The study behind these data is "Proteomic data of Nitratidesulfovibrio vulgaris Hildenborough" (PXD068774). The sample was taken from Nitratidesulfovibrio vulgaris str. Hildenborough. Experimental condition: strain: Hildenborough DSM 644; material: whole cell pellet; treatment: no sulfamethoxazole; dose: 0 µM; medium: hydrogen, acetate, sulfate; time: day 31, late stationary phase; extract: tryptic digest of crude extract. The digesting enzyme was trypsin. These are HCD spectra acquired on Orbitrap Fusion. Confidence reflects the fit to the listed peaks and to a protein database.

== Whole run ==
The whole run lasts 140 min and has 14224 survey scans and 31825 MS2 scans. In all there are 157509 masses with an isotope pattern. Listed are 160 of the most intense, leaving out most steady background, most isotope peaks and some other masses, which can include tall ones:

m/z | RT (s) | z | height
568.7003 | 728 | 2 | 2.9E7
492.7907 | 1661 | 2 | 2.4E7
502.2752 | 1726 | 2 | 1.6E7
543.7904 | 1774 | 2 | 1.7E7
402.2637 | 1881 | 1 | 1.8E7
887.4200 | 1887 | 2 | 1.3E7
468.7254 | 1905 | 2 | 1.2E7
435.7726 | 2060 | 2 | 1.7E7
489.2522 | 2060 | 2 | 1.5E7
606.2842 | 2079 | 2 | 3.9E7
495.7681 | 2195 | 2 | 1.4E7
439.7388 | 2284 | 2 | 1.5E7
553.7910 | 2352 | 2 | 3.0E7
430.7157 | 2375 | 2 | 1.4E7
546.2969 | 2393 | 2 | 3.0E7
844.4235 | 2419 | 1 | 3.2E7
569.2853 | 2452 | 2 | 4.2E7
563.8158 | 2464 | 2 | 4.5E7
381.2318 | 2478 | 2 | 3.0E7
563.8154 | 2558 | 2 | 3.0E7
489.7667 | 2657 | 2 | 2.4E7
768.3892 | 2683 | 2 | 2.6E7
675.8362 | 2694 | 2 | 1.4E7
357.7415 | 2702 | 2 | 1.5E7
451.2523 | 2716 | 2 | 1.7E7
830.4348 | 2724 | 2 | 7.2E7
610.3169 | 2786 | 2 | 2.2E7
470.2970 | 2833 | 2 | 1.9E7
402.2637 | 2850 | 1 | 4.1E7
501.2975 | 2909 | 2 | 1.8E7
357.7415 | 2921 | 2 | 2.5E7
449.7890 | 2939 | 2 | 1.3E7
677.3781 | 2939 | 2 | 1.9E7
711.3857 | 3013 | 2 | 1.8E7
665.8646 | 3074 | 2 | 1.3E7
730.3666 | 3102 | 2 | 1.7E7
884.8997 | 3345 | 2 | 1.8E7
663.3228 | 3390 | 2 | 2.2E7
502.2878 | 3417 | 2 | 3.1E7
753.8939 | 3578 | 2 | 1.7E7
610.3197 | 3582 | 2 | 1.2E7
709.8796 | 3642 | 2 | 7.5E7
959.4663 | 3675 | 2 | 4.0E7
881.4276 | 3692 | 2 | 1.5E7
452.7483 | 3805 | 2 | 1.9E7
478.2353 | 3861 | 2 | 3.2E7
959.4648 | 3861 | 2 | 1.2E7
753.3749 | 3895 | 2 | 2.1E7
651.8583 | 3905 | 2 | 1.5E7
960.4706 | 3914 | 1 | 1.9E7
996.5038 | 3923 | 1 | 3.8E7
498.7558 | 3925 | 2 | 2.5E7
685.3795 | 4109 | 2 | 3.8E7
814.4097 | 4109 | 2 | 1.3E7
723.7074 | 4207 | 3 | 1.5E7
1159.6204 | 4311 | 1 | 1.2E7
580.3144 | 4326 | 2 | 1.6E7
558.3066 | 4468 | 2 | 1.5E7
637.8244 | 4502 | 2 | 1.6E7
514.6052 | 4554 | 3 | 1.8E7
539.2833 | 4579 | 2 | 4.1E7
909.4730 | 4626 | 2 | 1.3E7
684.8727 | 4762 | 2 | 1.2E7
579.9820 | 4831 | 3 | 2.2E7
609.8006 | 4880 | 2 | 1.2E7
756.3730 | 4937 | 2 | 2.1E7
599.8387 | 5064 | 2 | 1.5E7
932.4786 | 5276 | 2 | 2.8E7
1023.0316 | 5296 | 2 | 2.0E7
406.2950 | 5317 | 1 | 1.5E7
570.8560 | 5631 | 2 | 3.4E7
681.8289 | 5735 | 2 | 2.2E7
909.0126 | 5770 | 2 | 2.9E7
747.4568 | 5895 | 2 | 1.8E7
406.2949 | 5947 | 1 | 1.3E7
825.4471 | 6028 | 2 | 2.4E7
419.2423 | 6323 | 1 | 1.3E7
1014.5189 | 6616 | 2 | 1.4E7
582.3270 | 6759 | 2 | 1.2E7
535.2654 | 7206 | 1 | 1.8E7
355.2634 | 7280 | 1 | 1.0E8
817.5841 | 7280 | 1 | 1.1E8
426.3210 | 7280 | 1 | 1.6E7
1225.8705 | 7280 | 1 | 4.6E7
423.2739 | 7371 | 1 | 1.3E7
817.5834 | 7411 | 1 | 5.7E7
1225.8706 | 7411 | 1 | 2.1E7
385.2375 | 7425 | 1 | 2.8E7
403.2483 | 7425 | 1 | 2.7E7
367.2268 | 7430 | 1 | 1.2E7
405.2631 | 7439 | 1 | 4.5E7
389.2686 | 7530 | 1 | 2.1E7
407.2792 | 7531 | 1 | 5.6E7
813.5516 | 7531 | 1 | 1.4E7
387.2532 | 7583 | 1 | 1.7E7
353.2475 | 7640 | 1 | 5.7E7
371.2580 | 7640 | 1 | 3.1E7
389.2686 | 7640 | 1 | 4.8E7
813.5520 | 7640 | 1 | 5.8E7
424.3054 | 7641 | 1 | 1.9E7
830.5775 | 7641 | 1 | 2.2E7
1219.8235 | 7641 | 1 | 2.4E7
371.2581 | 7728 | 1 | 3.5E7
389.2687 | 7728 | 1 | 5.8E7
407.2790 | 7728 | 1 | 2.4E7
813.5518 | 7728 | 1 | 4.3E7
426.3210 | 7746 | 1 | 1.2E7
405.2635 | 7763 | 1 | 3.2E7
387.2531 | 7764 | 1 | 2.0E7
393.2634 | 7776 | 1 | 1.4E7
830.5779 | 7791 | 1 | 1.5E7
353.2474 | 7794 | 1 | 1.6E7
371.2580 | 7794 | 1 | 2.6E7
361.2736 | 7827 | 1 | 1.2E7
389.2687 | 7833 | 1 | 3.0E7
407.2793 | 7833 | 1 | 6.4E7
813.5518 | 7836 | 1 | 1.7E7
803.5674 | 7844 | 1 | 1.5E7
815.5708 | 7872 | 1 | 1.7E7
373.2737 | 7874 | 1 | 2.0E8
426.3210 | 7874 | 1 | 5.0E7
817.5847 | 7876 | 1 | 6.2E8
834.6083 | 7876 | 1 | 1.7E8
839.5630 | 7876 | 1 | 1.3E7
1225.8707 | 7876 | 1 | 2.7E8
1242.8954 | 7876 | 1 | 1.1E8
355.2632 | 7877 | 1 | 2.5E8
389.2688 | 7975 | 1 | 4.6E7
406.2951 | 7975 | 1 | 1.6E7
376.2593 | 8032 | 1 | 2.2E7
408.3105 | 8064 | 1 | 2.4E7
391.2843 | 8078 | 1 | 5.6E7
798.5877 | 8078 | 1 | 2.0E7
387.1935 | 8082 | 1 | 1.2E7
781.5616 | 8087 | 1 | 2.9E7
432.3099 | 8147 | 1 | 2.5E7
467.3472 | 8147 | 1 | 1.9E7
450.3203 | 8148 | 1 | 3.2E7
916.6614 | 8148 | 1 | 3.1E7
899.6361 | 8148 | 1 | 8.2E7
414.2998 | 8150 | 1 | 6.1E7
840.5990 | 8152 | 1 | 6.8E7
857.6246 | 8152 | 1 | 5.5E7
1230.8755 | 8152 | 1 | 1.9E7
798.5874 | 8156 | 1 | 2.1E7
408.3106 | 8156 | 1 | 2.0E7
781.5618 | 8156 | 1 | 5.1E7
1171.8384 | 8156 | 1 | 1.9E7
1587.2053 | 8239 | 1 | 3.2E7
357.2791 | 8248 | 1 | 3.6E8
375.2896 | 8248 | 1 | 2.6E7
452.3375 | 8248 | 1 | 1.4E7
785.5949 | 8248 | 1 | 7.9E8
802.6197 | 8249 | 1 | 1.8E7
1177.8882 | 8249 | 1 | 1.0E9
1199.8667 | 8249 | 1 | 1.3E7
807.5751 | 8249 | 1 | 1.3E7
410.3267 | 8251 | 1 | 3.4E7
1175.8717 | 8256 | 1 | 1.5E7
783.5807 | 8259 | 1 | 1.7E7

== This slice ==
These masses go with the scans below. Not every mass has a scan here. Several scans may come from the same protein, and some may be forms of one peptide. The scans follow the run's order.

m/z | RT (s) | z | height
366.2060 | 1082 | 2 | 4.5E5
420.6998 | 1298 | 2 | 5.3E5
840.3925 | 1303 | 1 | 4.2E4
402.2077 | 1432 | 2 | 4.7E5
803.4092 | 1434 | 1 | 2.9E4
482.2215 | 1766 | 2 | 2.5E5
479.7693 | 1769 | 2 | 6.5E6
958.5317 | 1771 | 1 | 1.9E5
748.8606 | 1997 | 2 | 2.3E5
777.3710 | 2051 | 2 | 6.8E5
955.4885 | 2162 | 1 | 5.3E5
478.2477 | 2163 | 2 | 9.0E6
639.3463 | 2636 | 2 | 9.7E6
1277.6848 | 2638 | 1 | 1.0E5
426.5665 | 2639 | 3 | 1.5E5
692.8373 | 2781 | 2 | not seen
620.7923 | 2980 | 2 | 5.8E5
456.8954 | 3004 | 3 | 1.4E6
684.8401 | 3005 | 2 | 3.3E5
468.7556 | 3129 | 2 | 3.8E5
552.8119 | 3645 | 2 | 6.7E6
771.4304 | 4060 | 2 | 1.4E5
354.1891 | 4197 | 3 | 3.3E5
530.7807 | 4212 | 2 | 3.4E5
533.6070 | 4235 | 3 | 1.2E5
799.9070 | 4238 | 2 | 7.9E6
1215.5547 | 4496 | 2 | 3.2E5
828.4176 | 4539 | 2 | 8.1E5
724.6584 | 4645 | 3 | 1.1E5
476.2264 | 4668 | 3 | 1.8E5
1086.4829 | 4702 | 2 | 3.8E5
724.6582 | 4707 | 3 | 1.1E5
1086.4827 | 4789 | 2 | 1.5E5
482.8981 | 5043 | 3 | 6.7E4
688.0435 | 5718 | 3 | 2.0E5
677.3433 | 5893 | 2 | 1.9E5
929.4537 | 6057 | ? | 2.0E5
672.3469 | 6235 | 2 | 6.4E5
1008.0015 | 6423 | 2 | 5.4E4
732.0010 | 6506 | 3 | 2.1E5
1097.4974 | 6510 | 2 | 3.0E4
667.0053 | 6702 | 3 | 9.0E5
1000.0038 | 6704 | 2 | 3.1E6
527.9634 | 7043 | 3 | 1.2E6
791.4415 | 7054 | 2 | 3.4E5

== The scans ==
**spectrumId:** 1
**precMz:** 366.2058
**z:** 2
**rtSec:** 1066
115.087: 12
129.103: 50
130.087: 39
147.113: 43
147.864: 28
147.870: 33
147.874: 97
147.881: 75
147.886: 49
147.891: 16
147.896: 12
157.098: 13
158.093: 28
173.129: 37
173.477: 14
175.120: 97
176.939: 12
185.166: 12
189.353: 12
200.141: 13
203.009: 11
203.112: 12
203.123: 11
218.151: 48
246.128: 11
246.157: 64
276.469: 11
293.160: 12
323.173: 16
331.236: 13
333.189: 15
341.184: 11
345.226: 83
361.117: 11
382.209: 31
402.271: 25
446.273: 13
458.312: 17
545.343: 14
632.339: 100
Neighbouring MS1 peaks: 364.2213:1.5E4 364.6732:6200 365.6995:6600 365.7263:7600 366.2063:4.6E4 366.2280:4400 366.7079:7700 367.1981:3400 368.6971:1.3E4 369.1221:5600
Ranking:
1. VGEITGR (80%)
From: Pyruvate:ferredoxin oxidoreductase (poR, Q726T1), if the peptide is right
Ions assigned: 129.103 = a2, 157.098 = b2, 158.093 = y1-NH3, 175.120 = y1, 333.189 = y3, 446.273 = y4, 632.339 = y6

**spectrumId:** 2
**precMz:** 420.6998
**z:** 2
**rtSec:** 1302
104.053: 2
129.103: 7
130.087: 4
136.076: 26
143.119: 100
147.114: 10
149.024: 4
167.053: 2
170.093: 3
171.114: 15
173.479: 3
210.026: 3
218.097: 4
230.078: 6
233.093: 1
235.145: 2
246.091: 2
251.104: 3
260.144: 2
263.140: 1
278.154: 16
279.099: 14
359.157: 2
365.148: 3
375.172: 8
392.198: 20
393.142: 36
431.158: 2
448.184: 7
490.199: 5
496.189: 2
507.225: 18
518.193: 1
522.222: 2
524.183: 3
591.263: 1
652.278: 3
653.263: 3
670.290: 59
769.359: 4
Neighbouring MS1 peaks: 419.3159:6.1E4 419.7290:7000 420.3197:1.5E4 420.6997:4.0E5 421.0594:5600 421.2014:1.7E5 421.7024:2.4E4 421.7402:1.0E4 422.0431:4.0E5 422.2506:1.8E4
Ranking:
1. AVYDNMK (99%)
From: Pyruvate:ferredoxin oxidoreductase (poR, Q726T1)
Ions assigned: 104.053 = imm M, 129.103 = y1-H2O, 130.087 = y1-NH3, 136.076 = imm Y, 143.119 = a2, 147.114 = y1, 171.114 = b2, 218.097 = int. NM-CO, 230.078 = int. DN, 235.145 = int. VY-CO, 246.091 = int. NM, 251.104 = int. YD-CO, 260.144 = y2-H2O, 263.140 = int. VY, 278.154 = y2, 279.099 = int. YD, 375.172 = y3-NH3, 392.198 = y3, 393.142 = int. YDN, 490.199 = y4-NH3, 507.225 = y4, 524.183 = int. YDNM, 652.278 = y5-H2O, 653.263 = y5-NH3, 670.290 = y5, 769.359 = y6

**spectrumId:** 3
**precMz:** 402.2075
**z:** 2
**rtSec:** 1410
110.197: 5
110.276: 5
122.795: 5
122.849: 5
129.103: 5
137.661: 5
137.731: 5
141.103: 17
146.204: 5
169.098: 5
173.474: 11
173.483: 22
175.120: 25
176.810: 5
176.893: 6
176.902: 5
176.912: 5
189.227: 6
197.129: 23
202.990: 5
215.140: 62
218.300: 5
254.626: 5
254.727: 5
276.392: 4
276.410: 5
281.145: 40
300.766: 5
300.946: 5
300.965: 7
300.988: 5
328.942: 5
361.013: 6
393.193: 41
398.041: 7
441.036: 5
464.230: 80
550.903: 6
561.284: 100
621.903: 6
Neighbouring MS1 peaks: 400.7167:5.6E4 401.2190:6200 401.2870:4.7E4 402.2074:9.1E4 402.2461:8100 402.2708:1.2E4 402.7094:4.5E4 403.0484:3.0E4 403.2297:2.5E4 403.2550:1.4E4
Ranking:
1. ELPASMR (90%)
From: Pyruvate:ferredoxin oxidoreductase (poR, Q726T1)
Ions assigned: 141.103 = int. PA-CO, 169.098 = int. PA, 175.120 = y1, 215.140 = a2, 281.145 = y5++, 393.193 = y3, 464.230 = y4, 561.284 = y5

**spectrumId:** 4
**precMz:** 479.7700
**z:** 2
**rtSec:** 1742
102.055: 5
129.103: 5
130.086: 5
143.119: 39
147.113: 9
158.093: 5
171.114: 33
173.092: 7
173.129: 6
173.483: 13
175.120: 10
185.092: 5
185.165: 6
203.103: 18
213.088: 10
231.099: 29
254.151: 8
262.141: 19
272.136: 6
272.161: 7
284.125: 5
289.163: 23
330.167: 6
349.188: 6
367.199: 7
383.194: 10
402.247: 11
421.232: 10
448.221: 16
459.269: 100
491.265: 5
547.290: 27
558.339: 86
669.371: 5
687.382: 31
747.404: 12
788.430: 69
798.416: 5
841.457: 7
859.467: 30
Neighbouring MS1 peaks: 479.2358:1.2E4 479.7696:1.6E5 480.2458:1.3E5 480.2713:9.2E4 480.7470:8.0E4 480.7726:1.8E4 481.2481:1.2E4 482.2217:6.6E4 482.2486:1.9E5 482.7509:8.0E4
Ranking:
1. VATEVGLGGR (99%)
From: Pyruvate:ferredoxin oxidoreductase (poR, Q726T1)
Ions assigned: 102.055 = imm E, 143.119 = a2, 158.093 = y1-NH3, 171.114 = b2, 173.092 = int. AT, 175.120 = y1, 203.103 = int. TE-CO, 213.088 = int. TE-H2O, 231.099 = int. TE, 254.151 = b3-H2O, 272.136 = y3-NH3, 272.161 = b3, 289.163 = y3, 330.167 = int. TEV, 383.194 = b4-H2O, 402.247 = y4, 421.232 = y9-H2O++, 459.269 = y5, 558.339 = y6, 669.371 = y7-H2O, 687.382 = y7, 788.430 = y8, 841.457 = y9-H2O, 859.467 = y9

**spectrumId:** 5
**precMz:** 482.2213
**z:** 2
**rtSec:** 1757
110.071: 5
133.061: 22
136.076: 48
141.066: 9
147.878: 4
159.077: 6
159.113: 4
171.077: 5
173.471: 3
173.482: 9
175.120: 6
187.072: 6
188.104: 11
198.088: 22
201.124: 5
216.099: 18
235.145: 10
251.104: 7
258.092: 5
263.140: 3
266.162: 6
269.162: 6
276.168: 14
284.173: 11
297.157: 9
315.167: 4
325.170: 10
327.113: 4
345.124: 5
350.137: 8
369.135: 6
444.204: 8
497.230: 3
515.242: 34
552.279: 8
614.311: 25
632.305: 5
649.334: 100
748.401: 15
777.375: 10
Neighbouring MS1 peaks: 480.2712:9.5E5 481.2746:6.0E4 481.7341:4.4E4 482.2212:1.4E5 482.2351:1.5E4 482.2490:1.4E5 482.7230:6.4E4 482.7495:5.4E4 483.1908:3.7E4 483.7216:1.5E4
Ranking:
1. ADYVAC(cam)HK (99%)
From: Pyruvate:ferredoxin oxidoreductase (poR, Q726T1)
Ions assigned: 110.071 = imm H, 136.076 = imm Y, 159.077 = a2, 187.072 = b2, 266.162 = y2-H2O, 284.173 = y2, 350.137 = b3, 369.135 = int. AC(cam)H, 444.204 = y3, 497.230 = y4-H2O, 515.242 = y4, 614.311 = y5, 777.375 = y6

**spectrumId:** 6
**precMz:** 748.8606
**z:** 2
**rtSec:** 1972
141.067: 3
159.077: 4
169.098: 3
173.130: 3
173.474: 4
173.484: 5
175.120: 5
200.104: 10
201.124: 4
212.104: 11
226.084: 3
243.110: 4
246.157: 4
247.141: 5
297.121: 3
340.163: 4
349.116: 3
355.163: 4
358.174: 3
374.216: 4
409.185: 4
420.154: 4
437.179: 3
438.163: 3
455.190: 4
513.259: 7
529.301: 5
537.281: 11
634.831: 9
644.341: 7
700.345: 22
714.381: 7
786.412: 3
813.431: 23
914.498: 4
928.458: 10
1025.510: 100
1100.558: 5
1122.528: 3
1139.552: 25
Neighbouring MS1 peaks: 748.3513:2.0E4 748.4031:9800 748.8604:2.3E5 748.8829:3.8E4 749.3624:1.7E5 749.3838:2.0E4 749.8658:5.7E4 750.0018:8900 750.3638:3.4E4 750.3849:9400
Ranking:
1. GTAQNPDIYYQAR (99%)
From: Pyruvate:ferredoxin oxidoreductase (poR, Q726T1)
Ions assigned: 141.067 = b2-H2O, 159.077 = b2, 175.120 = y1, 200.104 = int. AQ, 212.104 = b3-H2O, 243.110 = int. QN, 246.157 = y2, 340.163 = b4-H2O, 358.174 = b4, 374.216 = y3, 455.190 = b5-NH3, 513.259 = y8++, 537.281 = y4, 700.345 = y5, 813.431 = y6, 928.458 = y7, 1025.510 = y8, 1122.528 = y9-NH3, 1139.552 = y9
Probable co-eluting peptide: DIPAGETVGGAPAVDK (2+), giving 529.301 = y5, 714.381 = y8, 914.498 = y10, 1100.558 = y12

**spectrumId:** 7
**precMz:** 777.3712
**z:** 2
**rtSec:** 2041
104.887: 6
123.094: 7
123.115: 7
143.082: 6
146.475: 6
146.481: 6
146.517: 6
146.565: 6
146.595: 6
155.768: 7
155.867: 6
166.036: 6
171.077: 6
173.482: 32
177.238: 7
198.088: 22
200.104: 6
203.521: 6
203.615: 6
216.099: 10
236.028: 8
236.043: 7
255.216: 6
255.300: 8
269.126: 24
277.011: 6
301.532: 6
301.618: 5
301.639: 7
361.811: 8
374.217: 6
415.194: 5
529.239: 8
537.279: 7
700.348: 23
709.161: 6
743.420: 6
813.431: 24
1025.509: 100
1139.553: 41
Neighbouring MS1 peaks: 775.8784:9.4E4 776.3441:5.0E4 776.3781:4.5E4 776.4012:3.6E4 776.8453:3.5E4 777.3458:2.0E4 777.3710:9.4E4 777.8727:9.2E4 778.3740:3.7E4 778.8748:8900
Against scan 6, the neutral mass is about 57.02 Da heavier. The peaks in common include that scan's y3, y4, y5, y6, y8 and y9. Moved by the same mass: scan 6's b2 to 216.099, b4 to 415.194.
Ranking:
1. (cam)-GTAQNPDIYYQAR (70%)
From: Pyruvate:ferredoxin oxidoreductase (poR, Q726T1), if the peptide is right
Ions assigned: 198.088 = b2-H2O, 200.104 = int. AQ, 216.099 = b2, 269.126 = b3-H2O, 374.217 = y3, 415.194 = b4, 529.239 = b5, 537.279 = y4, 700.348 = y5, 813.431 = y6, 1025.509 = y8, 1139.553 = y9

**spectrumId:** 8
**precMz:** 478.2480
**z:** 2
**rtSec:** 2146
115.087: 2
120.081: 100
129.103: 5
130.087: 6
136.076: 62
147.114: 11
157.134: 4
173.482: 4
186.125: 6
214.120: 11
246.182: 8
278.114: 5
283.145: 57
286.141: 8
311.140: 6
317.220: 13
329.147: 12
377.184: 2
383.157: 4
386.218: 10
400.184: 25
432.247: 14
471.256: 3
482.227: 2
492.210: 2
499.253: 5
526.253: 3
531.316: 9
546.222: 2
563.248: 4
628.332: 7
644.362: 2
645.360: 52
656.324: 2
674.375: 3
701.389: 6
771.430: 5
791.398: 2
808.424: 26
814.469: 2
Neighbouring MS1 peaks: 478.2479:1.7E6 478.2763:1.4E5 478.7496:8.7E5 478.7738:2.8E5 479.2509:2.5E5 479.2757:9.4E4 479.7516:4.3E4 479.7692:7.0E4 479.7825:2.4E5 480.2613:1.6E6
Ranking:
1. FYNVDAVK (99%)
From: Pyruvate:ferredoxin oxidoreductase (poR, Q726T1)
Ions assigned: 120.081 = imm F, 129.103 = y1-H2O, 130.087 = y1-NH3, 136.076 = imm Y, 147.114 = y1, 186.125 = int. NV-CO, 214.120 = int. NV, 246.182 = y2, 278.114 = int. YN, 283.145 = a2, 286.141 = int. VDA, 311.140 = b2, 317.220 = y3, 329.147 = int. NVD, 377.184 = int. YNV, 400.184 = int. NVDA, 432.247 = y4, 492.210 = int. YNVD, 531.316 = y5, 628.332 = y6-NH3, 645.360 = y6, 791.398 = y7-NH3, 808.424 = y7
Probable co-eluting peptide: AALGTGPELK (2+), giving 471.256 = b6, 644.362 = y6, 701.389 = y7, 814.469 = y8

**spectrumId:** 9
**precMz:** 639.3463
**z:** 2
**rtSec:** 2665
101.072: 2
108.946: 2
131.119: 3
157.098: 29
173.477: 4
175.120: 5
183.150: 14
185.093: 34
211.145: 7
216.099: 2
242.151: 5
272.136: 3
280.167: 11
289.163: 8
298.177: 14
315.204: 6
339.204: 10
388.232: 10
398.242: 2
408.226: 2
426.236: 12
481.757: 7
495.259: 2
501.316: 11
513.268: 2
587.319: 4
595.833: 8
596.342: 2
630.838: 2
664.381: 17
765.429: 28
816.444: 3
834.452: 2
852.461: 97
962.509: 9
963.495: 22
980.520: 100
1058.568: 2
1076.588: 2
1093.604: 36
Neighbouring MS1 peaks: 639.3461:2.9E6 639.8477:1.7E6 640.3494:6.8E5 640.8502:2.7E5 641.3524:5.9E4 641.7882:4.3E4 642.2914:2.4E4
Ranking:
1. SPIQSTYLVNR (99%)
From: Pyruvate:ferredoxin oxidoreductase (poR, Q726T1)
Ions assigned: 101.072 = imm Q, 157.098 = a2, 175.120 = y1, 183.150 = int. PI-CO, 185.093 = b2, 211.145 = int. PI, 216.099 = int. QS, 242.151 = int. IQ, 272.136 = y2-NH3, 280.167 = b3-H2O, 289.163 = y2, 298.177 = b3, 339.204 = int. PIQ, 388.232 = y3, 398.242 = a4, 408.226 = b4-H2O, 426.236 = b4, 481.757 = y8-H2O++, 495.259 = b5-H2O, 501.316 = y4, 513.268 = b5, 587.319 = y10-NH3++, 595.833 = y10++, 630.838 = p-NH3++, 664.381 = y5, 765.429 = y6, 834.452 = y7-H2O, 852.461 = y7, 962.509 = y8-H2O, 963.495 = y8-NH3, 980.520 = y8, 1093.604 = y9

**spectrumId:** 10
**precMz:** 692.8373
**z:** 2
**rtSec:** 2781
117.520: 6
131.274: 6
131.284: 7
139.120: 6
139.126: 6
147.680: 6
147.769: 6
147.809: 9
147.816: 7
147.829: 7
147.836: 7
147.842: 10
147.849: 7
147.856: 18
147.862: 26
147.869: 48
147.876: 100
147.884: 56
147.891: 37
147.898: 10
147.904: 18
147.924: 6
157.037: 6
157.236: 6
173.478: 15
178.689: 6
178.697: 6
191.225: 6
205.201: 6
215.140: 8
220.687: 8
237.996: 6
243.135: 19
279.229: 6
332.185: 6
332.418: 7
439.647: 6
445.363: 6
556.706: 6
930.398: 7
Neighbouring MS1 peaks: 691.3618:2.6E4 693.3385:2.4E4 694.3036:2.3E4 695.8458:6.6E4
Ranking:
1. IEVIDYDDM(ox)KK (60%)
From: Pyruvate:ferredoxin oxidoreductase (poR, Q726T1), if the peptide is right
Ions assigned: 215.140 = a2, 243.135 = b2, 930.398 = y7

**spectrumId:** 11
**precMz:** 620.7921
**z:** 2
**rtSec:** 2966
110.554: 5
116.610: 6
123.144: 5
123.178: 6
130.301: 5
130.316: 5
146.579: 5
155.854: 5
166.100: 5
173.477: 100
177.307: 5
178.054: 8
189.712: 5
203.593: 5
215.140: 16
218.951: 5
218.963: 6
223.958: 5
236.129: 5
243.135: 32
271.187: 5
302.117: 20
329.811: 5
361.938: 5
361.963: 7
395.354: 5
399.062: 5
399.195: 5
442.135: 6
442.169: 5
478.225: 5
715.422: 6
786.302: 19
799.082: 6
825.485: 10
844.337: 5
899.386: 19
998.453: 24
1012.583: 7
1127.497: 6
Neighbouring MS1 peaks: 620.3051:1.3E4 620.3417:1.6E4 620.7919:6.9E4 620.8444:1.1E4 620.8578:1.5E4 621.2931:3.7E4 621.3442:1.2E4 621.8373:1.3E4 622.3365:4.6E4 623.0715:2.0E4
Ranking:
1. IEVIDYDDMK (90%)
From: Pyruvate:ferredoxin oxidoreductase (poR, Q726T1)
Ions assigned: 215.140 = a2, 243.135 = b2, 786.302 = y6, 899.386 = y7, 998.453 = y8, 1127.497 = y9

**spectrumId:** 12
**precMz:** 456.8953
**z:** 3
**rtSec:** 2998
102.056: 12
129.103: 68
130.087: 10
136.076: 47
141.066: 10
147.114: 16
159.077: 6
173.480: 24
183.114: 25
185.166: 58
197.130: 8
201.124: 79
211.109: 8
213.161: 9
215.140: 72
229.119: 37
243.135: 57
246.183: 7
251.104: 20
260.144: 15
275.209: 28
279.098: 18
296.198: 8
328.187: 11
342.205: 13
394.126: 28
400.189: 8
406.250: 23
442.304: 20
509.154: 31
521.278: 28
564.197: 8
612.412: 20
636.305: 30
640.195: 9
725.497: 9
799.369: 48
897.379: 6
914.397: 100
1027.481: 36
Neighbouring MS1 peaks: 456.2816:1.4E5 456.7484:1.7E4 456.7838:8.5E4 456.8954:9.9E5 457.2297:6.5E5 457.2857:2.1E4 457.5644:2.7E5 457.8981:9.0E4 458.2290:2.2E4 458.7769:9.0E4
Compared with scan 11, this peptide measures about 128.09 Da heavier. Shared peaks include that scan's b2. Shifted by that mass: scan 11's y6 to 914.397 (y7 here), y7 to 1027.481 (y8 here).
Ranking:
1. IEVIDYDDMKK (99%)
From: Pyruvate:ferredoxin oxidoreductase (poR, Q726T1)
Ions assigned: 102.056 = imm E, 129.103 = y1-H2O, 130.087 = y1-NH3, 136.076 = imm Y, 147.114 = y1, 185.166 = int. VI-CO, 201.124 = int. EV-CO, 211.109 = int. EV-H2O, 213.161 = int. VI, 215.140 = a2, 229.119 = int. EV, 243.135 = b2, 251.104 = int. DY-CO, 260.144 = int. MK, 275.209 = y2, 279.098 = int. DY, 328.187 = int. VID, 342.205 = b3, 394.126 = int. DYD, 400.189 = y6++, 406.250 = y3, 509.154 = int. DYDD, 521.278 = y4, 636.305 = y5, 799.369 = y6, 897.379 = y7-NH3, 914.397 = y7, 1027.481 = y8

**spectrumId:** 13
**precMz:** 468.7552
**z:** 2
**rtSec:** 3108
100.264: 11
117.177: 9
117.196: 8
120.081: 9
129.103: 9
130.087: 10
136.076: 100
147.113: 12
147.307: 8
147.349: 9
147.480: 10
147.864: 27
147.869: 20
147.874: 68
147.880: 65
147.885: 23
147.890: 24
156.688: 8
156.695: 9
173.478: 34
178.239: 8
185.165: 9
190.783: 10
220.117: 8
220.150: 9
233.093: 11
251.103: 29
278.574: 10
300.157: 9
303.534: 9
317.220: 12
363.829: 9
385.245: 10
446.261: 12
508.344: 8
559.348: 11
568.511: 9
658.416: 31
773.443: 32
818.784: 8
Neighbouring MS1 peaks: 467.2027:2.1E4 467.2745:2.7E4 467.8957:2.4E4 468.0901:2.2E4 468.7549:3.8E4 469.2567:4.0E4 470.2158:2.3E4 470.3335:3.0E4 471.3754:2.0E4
Ranking:
1. YDVLEGIK (99%)
From: Pyruvate:ferredoxin oxidoreductase (poR, Q726T1)
Ions assigned: 129.103 = y1-H2O, 130.087 = y1-NH3, 136.076 = imm Y, 147.113 = y1, 251.103 = a2, 300.157 = int. LEG, 317.220 = y3, 446.261 = y4, 559.348 = y5, 658.416 = y6, 773.443 = y7

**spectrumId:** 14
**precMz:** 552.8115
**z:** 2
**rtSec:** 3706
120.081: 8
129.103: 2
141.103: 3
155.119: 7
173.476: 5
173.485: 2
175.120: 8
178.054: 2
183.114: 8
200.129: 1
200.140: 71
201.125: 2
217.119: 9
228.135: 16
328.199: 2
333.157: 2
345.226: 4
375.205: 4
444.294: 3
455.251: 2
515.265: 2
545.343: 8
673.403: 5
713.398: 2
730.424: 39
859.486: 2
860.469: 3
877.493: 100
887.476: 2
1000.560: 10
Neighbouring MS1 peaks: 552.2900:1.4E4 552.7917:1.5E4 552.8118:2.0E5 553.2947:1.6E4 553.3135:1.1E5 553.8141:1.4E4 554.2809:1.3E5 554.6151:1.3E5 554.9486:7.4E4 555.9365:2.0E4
Ranking:
1. NIFGQTVAVR (99%)
From: Pyruvate:ferredoxin oxidoreductase (poR, Q726T1)
Ions assigned: 120.081 = imm F, 175.120 = y1, 183.114 = int. TV-H2O, 200.140 = a2, 201.125 = int. TV, 228.135 = b2, 328.199 = y3-NH3, 333.157 = int. FGQ, 345.226 = y3, 375.205 = b3, 444.294 = y4, 545.343 = y5, 673.403 = y6, 713.398 = y7-NH3, 730.424 = y7, 859.486 = y8-H2O, 860.469 = y8-NH3, 877.493 = y8

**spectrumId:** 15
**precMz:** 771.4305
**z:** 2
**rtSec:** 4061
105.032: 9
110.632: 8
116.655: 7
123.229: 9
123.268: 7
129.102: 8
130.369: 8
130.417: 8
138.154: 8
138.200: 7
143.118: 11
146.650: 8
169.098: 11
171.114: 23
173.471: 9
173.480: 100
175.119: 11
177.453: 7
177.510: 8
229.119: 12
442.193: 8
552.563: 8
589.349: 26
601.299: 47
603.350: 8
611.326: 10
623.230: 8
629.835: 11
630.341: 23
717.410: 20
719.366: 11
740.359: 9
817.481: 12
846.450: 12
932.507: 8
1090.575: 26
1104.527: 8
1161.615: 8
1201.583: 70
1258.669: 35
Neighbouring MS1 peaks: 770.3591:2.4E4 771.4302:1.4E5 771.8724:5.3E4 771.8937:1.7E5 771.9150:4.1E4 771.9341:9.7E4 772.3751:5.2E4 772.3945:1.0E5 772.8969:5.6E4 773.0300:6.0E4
Ranking:
1. AVLPASADTITVLDR (99%)
From: Pyruvate:ferredoxin oxidoreductase (poR, Q726T1)
Ions assigned: 143.118 = a2, 171.114 = b2, 175.119 = y1, 442.193 = int. PASAD, 603.350 = y5, 629.835 = y12++, 817.481 = y7, 932.507 = y8, 1090.575 = y10, 1161.615 = y11, 1258.669 = y12

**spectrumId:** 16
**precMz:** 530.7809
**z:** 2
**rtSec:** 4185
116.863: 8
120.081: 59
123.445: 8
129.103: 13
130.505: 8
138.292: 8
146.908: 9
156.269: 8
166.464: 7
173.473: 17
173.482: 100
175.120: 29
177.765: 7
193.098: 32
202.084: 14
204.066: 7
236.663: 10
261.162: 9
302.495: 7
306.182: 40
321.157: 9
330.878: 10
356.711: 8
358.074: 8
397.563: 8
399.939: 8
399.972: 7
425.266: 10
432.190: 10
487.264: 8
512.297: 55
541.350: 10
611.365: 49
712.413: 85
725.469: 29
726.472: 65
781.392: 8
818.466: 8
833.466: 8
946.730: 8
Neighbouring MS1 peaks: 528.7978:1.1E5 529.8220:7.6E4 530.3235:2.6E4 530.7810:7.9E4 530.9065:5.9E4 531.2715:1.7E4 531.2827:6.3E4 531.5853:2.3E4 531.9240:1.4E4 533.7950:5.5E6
Ranking:
1. SGGFTVSHLR (99%)
From: Pyruvate:ferredoxin oxidoreductase (poR, Q726T1)
Ions assigned: 120.081 = imm F, 175.120 = y1, 202.084 = b3, 306.182 = y5++, 356.711 = y6++, 425.266 = y3, 432.190 = b5-H2O, 487.264 = y9++, 512.297 = y4, 611.365 = y5, 712.413 = y6

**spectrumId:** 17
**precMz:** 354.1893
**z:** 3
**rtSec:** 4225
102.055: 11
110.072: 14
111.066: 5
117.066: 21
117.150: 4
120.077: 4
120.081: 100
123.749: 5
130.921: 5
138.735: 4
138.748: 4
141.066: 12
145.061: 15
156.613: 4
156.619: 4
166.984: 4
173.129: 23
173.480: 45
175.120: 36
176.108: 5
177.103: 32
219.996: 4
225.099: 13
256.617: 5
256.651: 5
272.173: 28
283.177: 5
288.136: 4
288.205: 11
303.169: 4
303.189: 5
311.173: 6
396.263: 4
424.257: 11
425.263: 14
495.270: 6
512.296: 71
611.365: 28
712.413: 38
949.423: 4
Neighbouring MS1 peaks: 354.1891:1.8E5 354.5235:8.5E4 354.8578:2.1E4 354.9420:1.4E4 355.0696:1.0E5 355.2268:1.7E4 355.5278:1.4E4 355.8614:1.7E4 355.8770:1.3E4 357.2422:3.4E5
Same neutral mass as scan 16, at another charge. The peaks in common include scan 16's y1, y3, y4, y5 and y6.
Ranking:
1. SGGFTVSHLR (99%)
From: Pyruvate:ferredoxin oxidoreductase (poR, Q726T1)
Ions assigned: 110.072 = imm H, 117.066 = a2, 120.081 = imm F, 145.061 = b2, 175.120 = y1, 225.099 = int. SH, 256.651 = y4++, 288.205 = y2, 425.263 = y3, 495.270 = y4-NH3, 512.296 = y4, 611.365 = y5, 712.413 = y6

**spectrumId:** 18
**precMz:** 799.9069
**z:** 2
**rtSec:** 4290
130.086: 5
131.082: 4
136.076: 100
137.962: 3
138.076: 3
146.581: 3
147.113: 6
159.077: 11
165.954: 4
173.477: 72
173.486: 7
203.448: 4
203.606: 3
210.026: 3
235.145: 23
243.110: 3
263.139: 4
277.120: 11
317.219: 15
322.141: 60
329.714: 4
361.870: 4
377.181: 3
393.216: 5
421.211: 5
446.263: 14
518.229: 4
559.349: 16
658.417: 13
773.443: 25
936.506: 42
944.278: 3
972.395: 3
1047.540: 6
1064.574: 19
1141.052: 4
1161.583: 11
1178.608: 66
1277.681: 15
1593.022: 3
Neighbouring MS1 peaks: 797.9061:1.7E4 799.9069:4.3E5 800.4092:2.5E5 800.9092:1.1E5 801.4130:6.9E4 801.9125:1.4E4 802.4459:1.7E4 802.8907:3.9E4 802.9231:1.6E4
Against scan 13, the neutral mass is about 662.30 Da heavier. The peaks in common include scan 13's y1, y3, y4, y5, y6 and y7.
Ranking:
1. SAYVNQYDVLEGIK (99%)
From: Pyruvate:ferredoxin oxidoreductase (poR, Q726T1)
Ions assigned: 130.086 = y1-NH3, 131.082 = a2, 136.076 = imm Y, 147.113 = y1, 159.077 = b2, 235.145 = int. YV-CO, 243.110 = int. NQ, 263.139 = int. YV, 317.219 = y3, 322.141 = b3, 377.181 = int. YVN, 393.216 = a4, 421.211 = b4, 446.263 = y4, 518.229 = b5-NH3, 559.349 = y5, 658.417 = y6, 773.443 = y7, 936.506 = y8, 1047.540 = y9-NH3, 1064.574 = y9, 1161.583 = y10-NH3, 1178.608 = y10, 1277.681 = y11

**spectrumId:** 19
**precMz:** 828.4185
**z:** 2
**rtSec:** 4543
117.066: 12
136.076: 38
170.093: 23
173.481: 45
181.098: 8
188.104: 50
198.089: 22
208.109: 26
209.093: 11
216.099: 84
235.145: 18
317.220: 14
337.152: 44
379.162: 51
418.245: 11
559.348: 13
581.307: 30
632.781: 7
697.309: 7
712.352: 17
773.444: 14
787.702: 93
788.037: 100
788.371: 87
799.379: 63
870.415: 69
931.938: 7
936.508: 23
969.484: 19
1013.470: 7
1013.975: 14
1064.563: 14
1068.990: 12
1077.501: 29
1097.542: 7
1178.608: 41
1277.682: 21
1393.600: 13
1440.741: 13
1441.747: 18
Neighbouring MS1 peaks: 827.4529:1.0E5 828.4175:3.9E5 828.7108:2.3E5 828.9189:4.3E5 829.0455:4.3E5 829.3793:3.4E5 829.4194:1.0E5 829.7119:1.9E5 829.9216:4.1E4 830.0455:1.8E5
Against scan 18, this peptide measures about 57.02 Da heavier. Recurring here: that scan's y3, y5, y7, y8, y9, y10 and y11. Moved by the same mass: that scan's b2 to 216.099, b3 to 379.162.
Ranking:
1. (cam)-SAYVNQYDVLEGIK (70%)
From: Pyruvate:ferredoxin oxidoreductase (poR, Q726T1), if the peptide is right
Ions assigned: 117.066 = a1, 136.076 = imm Y, 188.104 = a2, 198.089 = b2-H2O, 216.099 = b2, 317.220 = y3, 379.162 = b3, 559.348 = y5, 773.444 = y7, 936.508 = y8, 1064.563 = y9, 1178.608 = y10, 1277.682 = y11, 1440.741 = y12, 1441.747 = y12 isotope

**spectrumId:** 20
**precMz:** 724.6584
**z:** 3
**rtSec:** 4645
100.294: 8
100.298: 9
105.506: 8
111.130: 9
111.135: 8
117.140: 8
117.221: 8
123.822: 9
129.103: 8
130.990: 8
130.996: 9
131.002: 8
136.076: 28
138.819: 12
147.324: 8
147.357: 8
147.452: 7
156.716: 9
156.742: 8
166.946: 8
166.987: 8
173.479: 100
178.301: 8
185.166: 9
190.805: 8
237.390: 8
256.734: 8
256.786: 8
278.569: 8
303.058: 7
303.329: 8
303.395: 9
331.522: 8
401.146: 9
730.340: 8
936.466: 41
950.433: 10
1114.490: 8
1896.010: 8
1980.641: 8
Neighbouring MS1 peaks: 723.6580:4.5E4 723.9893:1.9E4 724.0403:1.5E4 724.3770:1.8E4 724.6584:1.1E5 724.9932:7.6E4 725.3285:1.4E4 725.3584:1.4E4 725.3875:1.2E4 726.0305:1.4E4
Ranking:
1. IIGDNTDMYAQGYFAYDSK (60%)
From: Pyruvate:ferredoxin oxidoreductase (poR, Q726T1), if the peptide is right
Ions assigned: 129.103 = y1-H2O, 136.076 = imm Y, 730.340 = y6, 950.433 = y8

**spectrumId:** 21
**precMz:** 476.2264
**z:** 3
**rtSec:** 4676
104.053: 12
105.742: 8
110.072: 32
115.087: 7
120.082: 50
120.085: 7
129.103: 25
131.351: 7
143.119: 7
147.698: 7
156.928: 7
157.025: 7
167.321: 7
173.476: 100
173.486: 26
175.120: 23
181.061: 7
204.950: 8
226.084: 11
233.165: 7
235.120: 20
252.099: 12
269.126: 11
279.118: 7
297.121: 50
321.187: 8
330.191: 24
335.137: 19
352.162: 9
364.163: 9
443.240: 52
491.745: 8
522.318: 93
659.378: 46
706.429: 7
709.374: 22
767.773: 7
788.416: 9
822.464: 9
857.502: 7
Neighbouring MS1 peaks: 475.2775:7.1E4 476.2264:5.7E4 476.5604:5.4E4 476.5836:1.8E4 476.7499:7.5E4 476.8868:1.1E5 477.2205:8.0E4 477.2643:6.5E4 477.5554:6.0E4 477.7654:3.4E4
Ranking:
1. (pyro)-QNAMNPEHPHIR (99%)
From: Pyruvate:ferredoxin oxidoreductase (poR, Q726T1)
Ions assigned: 104.053 = imm M, 110.072 = imm H, 175.120 = y1, 226.084 = b2, 235.120 = int. HP, 269.126 = a3, 297.121 = b3, 330.191 = y5++, 364.163 = int. PEH, 443.240 = y7++, 491.745 = y8-NH3++, 522.318 = y4, 659.378 = y5, 788.416 = y6

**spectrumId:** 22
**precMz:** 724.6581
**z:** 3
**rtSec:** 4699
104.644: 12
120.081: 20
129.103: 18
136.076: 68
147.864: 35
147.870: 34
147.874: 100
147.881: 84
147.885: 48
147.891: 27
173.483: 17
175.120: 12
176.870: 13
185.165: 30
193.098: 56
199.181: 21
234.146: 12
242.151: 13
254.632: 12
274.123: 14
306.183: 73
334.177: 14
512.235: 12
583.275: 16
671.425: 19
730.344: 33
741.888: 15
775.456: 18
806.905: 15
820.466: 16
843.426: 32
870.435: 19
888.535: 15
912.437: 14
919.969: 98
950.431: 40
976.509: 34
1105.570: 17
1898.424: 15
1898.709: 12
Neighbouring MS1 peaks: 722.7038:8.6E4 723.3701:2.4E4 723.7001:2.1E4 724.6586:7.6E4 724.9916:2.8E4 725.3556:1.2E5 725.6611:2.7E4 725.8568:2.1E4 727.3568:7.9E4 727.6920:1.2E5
Ranking:
1. IIGDNTDMYAQGYFAYDSK (90%)
From: Pyruvate:ferredoxin oxidoreductase (poR, Q726T1)
Ions assigned: 120.081 = imm F, 129.103 = y1-H2O, 136.076 = imm Y, 199.181 = a2, 234.146 = y2, 512.235 = y4, 583.275 = y5, 730.344 = y6, 950.431 = y8

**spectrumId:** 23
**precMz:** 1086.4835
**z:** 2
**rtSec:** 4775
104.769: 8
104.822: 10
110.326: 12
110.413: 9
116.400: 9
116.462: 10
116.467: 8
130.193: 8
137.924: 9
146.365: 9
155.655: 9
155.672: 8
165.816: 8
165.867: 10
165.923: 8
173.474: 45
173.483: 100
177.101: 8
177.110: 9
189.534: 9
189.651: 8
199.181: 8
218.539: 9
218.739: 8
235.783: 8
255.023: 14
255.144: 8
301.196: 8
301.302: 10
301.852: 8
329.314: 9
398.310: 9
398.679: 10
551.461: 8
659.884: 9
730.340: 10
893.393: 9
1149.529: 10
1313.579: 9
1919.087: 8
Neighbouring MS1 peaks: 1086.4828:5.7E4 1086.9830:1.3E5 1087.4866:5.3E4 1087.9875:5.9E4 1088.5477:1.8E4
Ranking:
1. IIGDNTDMYAQGYFAYDSK (60%)
From: Pyruvate:ferredoxin oxidoreductase (poR, Q726T1), if the peptide is right
Ions assigned: 199.181 = a2, 730.340 = y6, 893.393 = y7, 1149.529 = y10

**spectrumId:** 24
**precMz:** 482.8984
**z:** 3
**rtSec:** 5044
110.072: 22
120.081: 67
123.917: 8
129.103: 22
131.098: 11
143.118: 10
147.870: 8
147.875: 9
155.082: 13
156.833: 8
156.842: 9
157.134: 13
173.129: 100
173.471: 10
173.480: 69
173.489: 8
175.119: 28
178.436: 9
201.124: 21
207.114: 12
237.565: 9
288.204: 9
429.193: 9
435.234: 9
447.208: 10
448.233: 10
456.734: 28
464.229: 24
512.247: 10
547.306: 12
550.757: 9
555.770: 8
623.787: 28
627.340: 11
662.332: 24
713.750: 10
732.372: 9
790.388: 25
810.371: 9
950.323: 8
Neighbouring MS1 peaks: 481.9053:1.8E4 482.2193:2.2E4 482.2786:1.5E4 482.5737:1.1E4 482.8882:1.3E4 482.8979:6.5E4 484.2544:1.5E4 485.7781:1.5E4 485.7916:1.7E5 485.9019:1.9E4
Ranking:
1. SIFGDHQDVMAAR (99%)
From: Pyruvate:ferredoxin oxidoreductase (poR, Q726T1)
Ions assigned: 110.072 = imm H, 120.081 = imm F, 173.129 = a2, 175.119 = y1, 201.124 = b2, 448.233 = y4, 464.229 = y8++, 547.306 = y5, 623.787 = y11++, 662.332 = y6, 790.388 = y7

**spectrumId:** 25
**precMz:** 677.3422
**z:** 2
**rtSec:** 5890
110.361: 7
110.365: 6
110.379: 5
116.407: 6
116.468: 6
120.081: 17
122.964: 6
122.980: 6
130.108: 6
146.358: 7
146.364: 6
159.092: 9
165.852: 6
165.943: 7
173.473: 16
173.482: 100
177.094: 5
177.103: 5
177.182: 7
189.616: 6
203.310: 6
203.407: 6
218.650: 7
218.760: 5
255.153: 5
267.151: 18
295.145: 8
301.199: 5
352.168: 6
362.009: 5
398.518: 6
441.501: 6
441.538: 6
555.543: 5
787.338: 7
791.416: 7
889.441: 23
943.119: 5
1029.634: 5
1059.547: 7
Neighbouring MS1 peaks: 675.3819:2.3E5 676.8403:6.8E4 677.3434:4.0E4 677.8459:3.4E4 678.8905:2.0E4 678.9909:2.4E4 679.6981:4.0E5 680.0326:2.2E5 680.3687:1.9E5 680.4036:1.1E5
Ranking:
1. FFGLGADGTVGANK (60%)
From: Pyruvate:ferredoxin oxidoreductase (poR, Q726T1), if the peptide is right
Ions assigned: 120.081 = imm F, 267.151 = a2, 295.145 = b2, 352.168 = b3, 889.441 = y10, 1059.547 = y12

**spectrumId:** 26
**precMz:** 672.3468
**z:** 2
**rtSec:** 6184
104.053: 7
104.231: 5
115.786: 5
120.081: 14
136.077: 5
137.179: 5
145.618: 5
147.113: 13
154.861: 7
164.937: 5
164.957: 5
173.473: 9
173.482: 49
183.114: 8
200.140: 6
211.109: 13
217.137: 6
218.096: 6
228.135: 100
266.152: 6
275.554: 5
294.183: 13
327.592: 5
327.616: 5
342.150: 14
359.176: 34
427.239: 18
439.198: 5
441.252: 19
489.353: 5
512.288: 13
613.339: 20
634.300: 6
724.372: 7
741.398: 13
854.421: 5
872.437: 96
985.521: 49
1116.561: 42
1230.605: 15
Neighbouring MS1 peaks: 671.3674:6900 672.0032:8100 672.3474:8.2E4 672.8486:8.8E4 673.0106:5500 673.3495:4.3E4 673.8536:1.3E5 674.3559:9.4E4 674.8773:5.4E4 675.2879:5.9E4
Ranking:
1. INMIMQTAFFK (99%)
From: Pyruvate:ferredoxin oxidoreductase (poR, Q726T1)
Ions assigned: 104.053 = imm M, 120.081 = imm F, 147.113 = y1, 200.140 = a2, 211.109 = b2-NH3, 228.135 = b2, 294.183 = y2, 342.150 = b3-NH3, 359.176 = b3, 441.252 = y3, 512.288 = y4, 613.339 = y5, 724.372 = y6-NH3, 741.398 = y6, 854.421 = y7-H2O, 872.437 = y7, 985.521 = y8, 1116.561 = y9, 1230.605 = y10

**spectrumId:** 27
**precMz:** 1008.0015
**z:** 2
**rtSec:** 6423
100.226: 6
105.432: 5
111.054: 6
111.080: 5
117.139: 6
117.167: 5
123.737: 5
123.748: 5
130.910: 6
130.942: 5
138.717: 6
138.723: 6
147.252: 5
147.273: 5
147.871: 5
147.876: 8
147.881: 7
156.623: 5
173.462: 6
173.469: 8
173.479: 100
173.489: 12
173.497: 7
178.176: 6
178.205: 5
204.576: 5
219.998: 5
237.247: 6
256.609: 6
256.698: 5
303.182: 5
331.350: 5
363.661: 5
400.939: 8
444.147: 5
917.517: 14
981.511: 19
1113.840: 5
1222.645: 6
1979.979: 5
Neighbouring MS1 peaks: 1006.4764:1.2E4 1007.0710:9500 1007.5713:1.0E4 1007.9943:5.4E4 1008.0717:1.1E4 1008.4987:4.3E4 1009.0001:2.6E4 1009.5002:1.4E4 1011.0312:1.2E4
Ranking:
1. EAANPFYAAVPGIVASYM(ox)K (60%)
From: Pyruvate:ferredoxin oxidoreductase (poR, Q726T1), if the peptide is right
Ions assigned: 981.511 = y9, 1222.645 = y12

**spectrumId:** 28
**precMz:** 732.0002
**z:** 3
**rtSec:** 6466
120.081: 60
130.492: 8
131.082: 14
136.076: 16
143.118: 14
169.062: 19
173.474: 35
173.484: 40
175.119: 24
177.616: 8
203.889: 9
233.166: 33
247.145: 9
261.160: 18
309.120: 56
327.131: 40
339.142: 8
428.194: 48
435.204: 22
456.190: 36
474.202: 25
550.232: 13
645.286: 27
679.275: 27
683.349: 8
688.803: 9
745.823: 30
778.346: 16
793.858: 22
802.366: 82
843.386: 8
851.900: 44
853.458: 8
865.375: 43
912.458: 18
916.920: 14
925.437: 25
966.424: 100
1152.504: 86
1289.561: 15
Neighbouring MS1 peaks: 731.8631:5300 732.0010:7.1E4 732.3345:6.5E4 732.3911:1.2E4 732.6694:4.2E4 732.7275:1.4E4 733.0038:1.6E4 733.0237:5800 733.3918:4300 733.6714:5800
Ranking:
1. EGGTFVLNSHWTSVEDMER (99%)
From: Pyruvate:ferredoxin oxidoreductase (poR, Q726T1)
Ions assigned: 120.081 = imm F, 169.062 = b2-H2O, 175.119 = y1, 247.145 = int. FV, 327.131 = b4-H2O, 339.142 = int. NSH, 435.204 = y3, 474.202 = b5-H2O, 550.232 = y4, 645.286 = y10++, 679.275 = y5, 688.803 = y11++, 745.823 = y12++, 778.346 = y6, 793.858 = y13-NH3++, 802.366 = y13++, 843.386 = y14-NH3++, 851.900 = y14++, 865.375 = y7, 916.920 = y15-NH3++, 925.437 = y15++, 966.424 = y8, 1152.504 = y9, 1289.561 = y10

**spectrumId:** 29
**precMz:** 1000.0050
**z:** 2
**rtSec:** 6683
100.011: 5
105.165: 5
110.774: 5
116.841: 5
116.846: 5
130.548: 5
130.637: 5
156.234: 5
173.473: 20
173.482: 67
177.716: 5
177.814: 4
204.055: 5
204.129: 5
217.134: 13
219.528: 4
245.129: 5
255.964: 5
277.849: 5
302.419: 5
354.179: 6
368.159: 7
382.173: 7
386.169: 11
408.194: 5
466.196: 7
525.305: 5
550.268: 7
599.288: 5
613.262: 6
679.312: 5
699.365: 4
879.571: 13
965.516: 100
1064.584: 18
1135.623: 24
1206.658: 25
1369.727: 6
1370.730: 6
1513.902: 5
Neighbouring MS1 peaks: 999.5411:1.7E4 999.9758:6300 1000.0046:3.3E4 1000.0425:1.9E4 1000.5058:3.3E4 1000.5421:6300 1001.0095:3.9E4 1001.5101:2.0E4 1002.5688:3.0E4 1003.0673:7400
Ranking:
1. EAANPFYAAVPGIVASYMK (90%)
From: Pyruvate:ferredoxin oxidoreductase (poR, Q726T1)
Ions assigned: 217.134 = int. PF-CO, 245.129 = int. PF, 354.179 = int. AANP, 368.159 = b4-H2O, 386.169 = b4, 408.194 = int. PFY, 466.196 = b5-NH3, 525.305 = int. PGIVAS, 550.268 = int. PFYAA, 599.288 = y5, 613.262 = b6-NH3, 965.516 = y9, 1064.584 = y10, 1135.623 = y11, 1206.658 = y12, 1369.727 = y13, 1370.730 = y13 isotope

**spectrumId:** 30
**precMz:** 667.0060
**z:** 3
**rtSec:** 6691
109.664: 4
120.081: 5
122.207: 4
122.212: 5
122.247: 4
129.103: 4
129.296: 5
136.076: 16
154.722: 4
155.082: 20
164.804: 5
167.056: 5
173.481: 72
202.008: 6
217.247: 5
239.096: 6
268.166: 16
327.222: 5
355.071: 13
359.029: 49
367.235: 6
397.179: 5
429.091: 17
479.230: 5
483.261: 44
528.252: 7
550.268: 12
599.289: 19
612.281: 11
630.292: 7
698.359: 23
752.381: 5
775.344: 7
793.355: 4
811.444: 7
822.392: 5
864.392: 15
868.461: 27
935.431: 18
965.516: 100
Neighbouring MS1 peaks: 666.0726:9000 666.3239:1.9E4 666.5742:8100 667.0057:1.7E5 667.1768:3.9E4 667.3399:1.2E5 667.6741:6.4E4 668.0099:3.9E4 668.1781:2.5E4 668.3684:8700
Ranking:
1. EAANPFYAAVPGIVASYMK (99%)
From: Pyruvate:ferredoxin oxidoreductase (poR, Q726T1)
Ions assigned: 120.081 = imm F, 129.103 = y1-H2O, 136.076 = imm Y, 155.082 = int. PG, 268.166 = int. AVP, 367.235 = int. VPGI, 479.230 = int. PFYA, 483.261 = y9++, 528.252 = y4, 550.268 = int. PFYAA, 599.289 = y5, 612.281 = b6-H2O, 630.292 = b6, 698.359 = y6, 775.344 = b7-H2O, 793.355 = b7, 811.444 = y7, 864.392 = b8, 868.461 = y8, 935.431 = b9, 965.516 = y9

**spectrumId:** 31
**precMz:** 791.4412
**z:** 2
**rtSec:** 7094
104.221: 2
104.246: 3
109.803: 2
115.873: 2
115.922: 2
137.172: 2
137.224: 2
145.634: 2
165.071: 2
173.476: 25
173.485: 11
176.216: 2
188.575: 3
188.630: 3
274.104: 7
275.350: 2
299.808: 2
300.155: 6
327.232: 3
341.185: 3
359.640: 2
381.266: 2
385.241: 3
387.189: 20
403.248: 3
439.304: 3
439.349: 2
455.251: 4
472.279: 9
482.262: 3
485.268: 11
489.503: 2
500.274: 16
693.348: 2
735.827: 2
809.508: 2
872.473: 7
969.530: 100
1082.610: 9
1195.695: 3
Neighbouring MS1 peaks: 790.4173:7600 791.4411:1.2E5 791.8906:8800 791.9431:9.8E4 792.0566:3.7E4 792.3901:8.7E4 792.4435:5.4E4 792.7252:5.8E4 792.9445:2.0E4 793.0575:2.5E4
Ranking:
1. ISGELLPGVFHVSAR (90%)
From: Pyruvate:ferredoxin oxidoreductase (poR, Q726T1)
Ions assigned: 274.104 = int. SGE, 300.155 = int. GEL, 387.189 = b4, 472.279 = a5, 482.262 = b5-H2O, 485.268 = y9++, 500.274 = b5, 872.473 = y8, 969.530 = y9, 1082.610 = y10, 1195.695 = y11

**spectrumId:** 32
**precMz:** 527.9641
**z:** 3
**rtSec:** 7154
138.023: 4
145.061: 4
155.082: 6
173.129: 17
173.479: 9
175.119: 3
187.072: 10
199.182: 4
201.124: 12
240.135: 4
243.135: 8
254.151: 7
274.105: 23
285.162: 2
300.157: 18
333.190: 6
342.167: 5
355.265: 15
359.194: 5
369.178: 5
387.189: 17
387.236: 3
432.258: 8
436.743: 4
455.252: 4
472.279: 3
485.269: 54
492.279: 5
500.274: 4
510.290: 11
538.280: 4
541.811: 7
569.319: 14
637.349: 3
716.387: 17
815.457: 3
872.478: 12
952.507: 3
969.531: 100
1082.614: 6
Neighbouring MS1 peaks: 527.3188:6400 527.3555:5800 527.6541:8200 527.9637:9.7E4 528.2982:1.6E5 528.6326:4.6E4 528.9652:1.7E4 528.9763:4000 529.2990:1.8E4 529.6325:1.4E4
Same neutral mass as scan 31, at another charge. The peaks in common include scan 31's b4, b5, y8, y9, y9++ and y10.
Ranking:
1. ISGELLPGVFHVSAR (99%)
From: Pyruvate:ferredoxin oxidoreductase (poR, Q726T1)
Ions assigned: 145.061 = int. SG, 155.082 = int. PG, 173.129 = a2, 175.119 = y1, 187.072 = int. GE, 201.124 = b2, 240.135 = b3-H2O, 243.135 = int. EL, 254.151 = int. PGV, 274.105 = int. SGE, 285.162 = y5++, 300.157 = int. GEL, 333.190 = y3, 359.194 = a4, 369.178 = b4-H2O, 387.189 = b4, 432.258 = y4, 436.743 = y8++, 472.279 = a5, 485.269 = y9++, 500.274 = b5, 538.280 = int. PGVFH, 541.811 = y10++, 569.319 = y5, 637.349 = int. PGVFHV, 716.387 = y6, 815.457 = y7, 872.478 = y8, 952.507 = y9-NH3, 969.531 = y9, 1082.614 = y10

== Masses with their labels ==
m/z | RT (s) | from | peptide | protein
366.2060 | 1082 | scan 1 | VGEITGR (uncertain) | poR, if the peptide is right
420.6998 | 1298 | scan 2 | AVYDNMK | poR
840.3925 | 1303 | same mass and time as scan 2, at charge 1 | AVYDNMK | poR
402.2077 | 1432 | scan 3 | ELPASMR | poR
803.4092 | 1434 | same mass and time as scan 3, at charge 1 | ELPASMR | poR
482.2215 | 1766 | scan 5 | ADYVAC(cam)HK | poR
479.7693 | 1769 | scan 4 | VATEVGLGGR | poR
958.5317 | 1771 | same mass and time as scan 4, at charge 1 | VATEVGLGGR | poR
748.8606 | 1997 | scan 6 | GTAQNPDIYYQAR | poR
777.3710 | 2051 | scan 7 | (cam)-GTAQNPDIYYQAR (uncertain) | poR, if the peptide is right
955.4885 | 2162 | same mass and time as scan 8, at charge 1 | FYNVDAVK | poR
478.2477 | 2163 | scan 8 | FYNVDAVK | poR
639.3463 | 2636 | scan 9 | SPIQSTYLVNR | poR
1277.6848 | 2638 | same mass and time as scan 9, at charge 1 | SPIQSTYLVNR | poR
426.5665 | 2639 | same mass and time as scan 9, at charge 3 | SPIQSTYLVNR | poR
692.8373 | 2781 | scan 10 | IEVIDYDDM(ox)KK (uncertain) | poR, if the peptide is right
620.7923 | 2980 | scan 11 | IEVIDYDDMK | poR
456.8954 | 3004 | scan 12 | IEVIDYDDMKK | poR
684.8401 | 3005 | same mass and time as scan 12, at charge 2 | IEVIDYDDMKK | poR
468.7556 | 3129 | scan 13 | YDVLEGIK | poR
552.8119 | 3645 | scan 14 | NIFGQTVAVR | poR
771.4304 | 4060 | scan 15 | AVLPASADTITVLDR | poR
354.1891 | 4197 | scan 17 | SGGFTVSHLR | poR
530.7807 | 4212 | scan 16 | SGGFTVSHLR | poR
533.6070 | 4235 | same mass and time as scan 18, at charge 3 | SAYVNQYDVLEGIK | poR
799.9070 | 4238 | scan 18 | SAYVNQYDVLEGIK | poR
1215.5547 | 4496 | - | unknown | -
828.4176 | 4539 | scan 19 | (cam)-SAYVNQYDVLEGIK (uncertain) | poR, if the peptide is right
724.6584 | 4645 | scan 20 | IIGDNTDMYAQGYFAYDSK (uncertain) | poR, if the peptide is right
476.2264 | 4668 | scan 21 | (pyro)-QNAMNPEHPHIR | poR
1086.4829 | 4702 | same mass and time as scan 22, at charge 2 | IIGDNTDMYAQGYFAYDSK | poR
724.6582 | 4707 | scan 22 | IIGDNTDMYAQGYFAYDSK | poR
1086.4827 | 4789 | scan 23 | IIGDNTDMYAQGYFAYDSK (uncertain) | poR, if the peptide is right
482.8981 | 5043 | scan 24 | SIFGDHQDVMAAR | poR
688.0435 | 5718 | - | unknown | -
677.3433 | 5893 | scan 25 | FFGLGADGTVGANK (uncertain) | poR, if the peptide is right
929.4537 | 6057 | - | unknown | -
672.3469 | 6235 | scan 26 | INMIMQTAFFK | poR
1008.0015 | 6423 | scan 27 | EAANPFYAAVPGIVASYM(ox)K (uncertain) | poR, if the peptide is right
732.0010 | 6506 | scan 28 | EGGTFVLNSHWTSVEDMER | poR
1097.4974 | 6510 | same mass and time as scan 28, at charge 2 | EGGTFVLNSHWTSVEDMER | poR
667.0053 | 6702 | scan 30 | EAANPFYAAVPGIVASYMK | poR
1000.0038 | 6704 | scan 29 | EAANPFYAAVPGIVASYMK | poR
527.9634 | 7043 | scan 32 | ISGELLPGVFHVSAR | poR
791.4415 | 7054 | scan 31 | ISGELLPGVFHVSAR | poR

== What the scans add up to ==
- Scans 2, 3, 4, 5, 6, 8, 9, 11, 12, 13, 14, 15, 16, 17, 18, 21, 22, 24, 26, 28, 29, 30, 31 and 32: 21 peptides of Pyruvate:ferredoxin oxidoreductase (poR, Q726T1). These scans cover residues 50-59, 100-114, 122-134, 183-193, 205-248, 315-329, 376-382, 439-457, 459-468, 472-530 and 540-568 of its 1215 residues. Scans 1, 7, 10, 19, 20, 23, 25 and 27 may belong here too.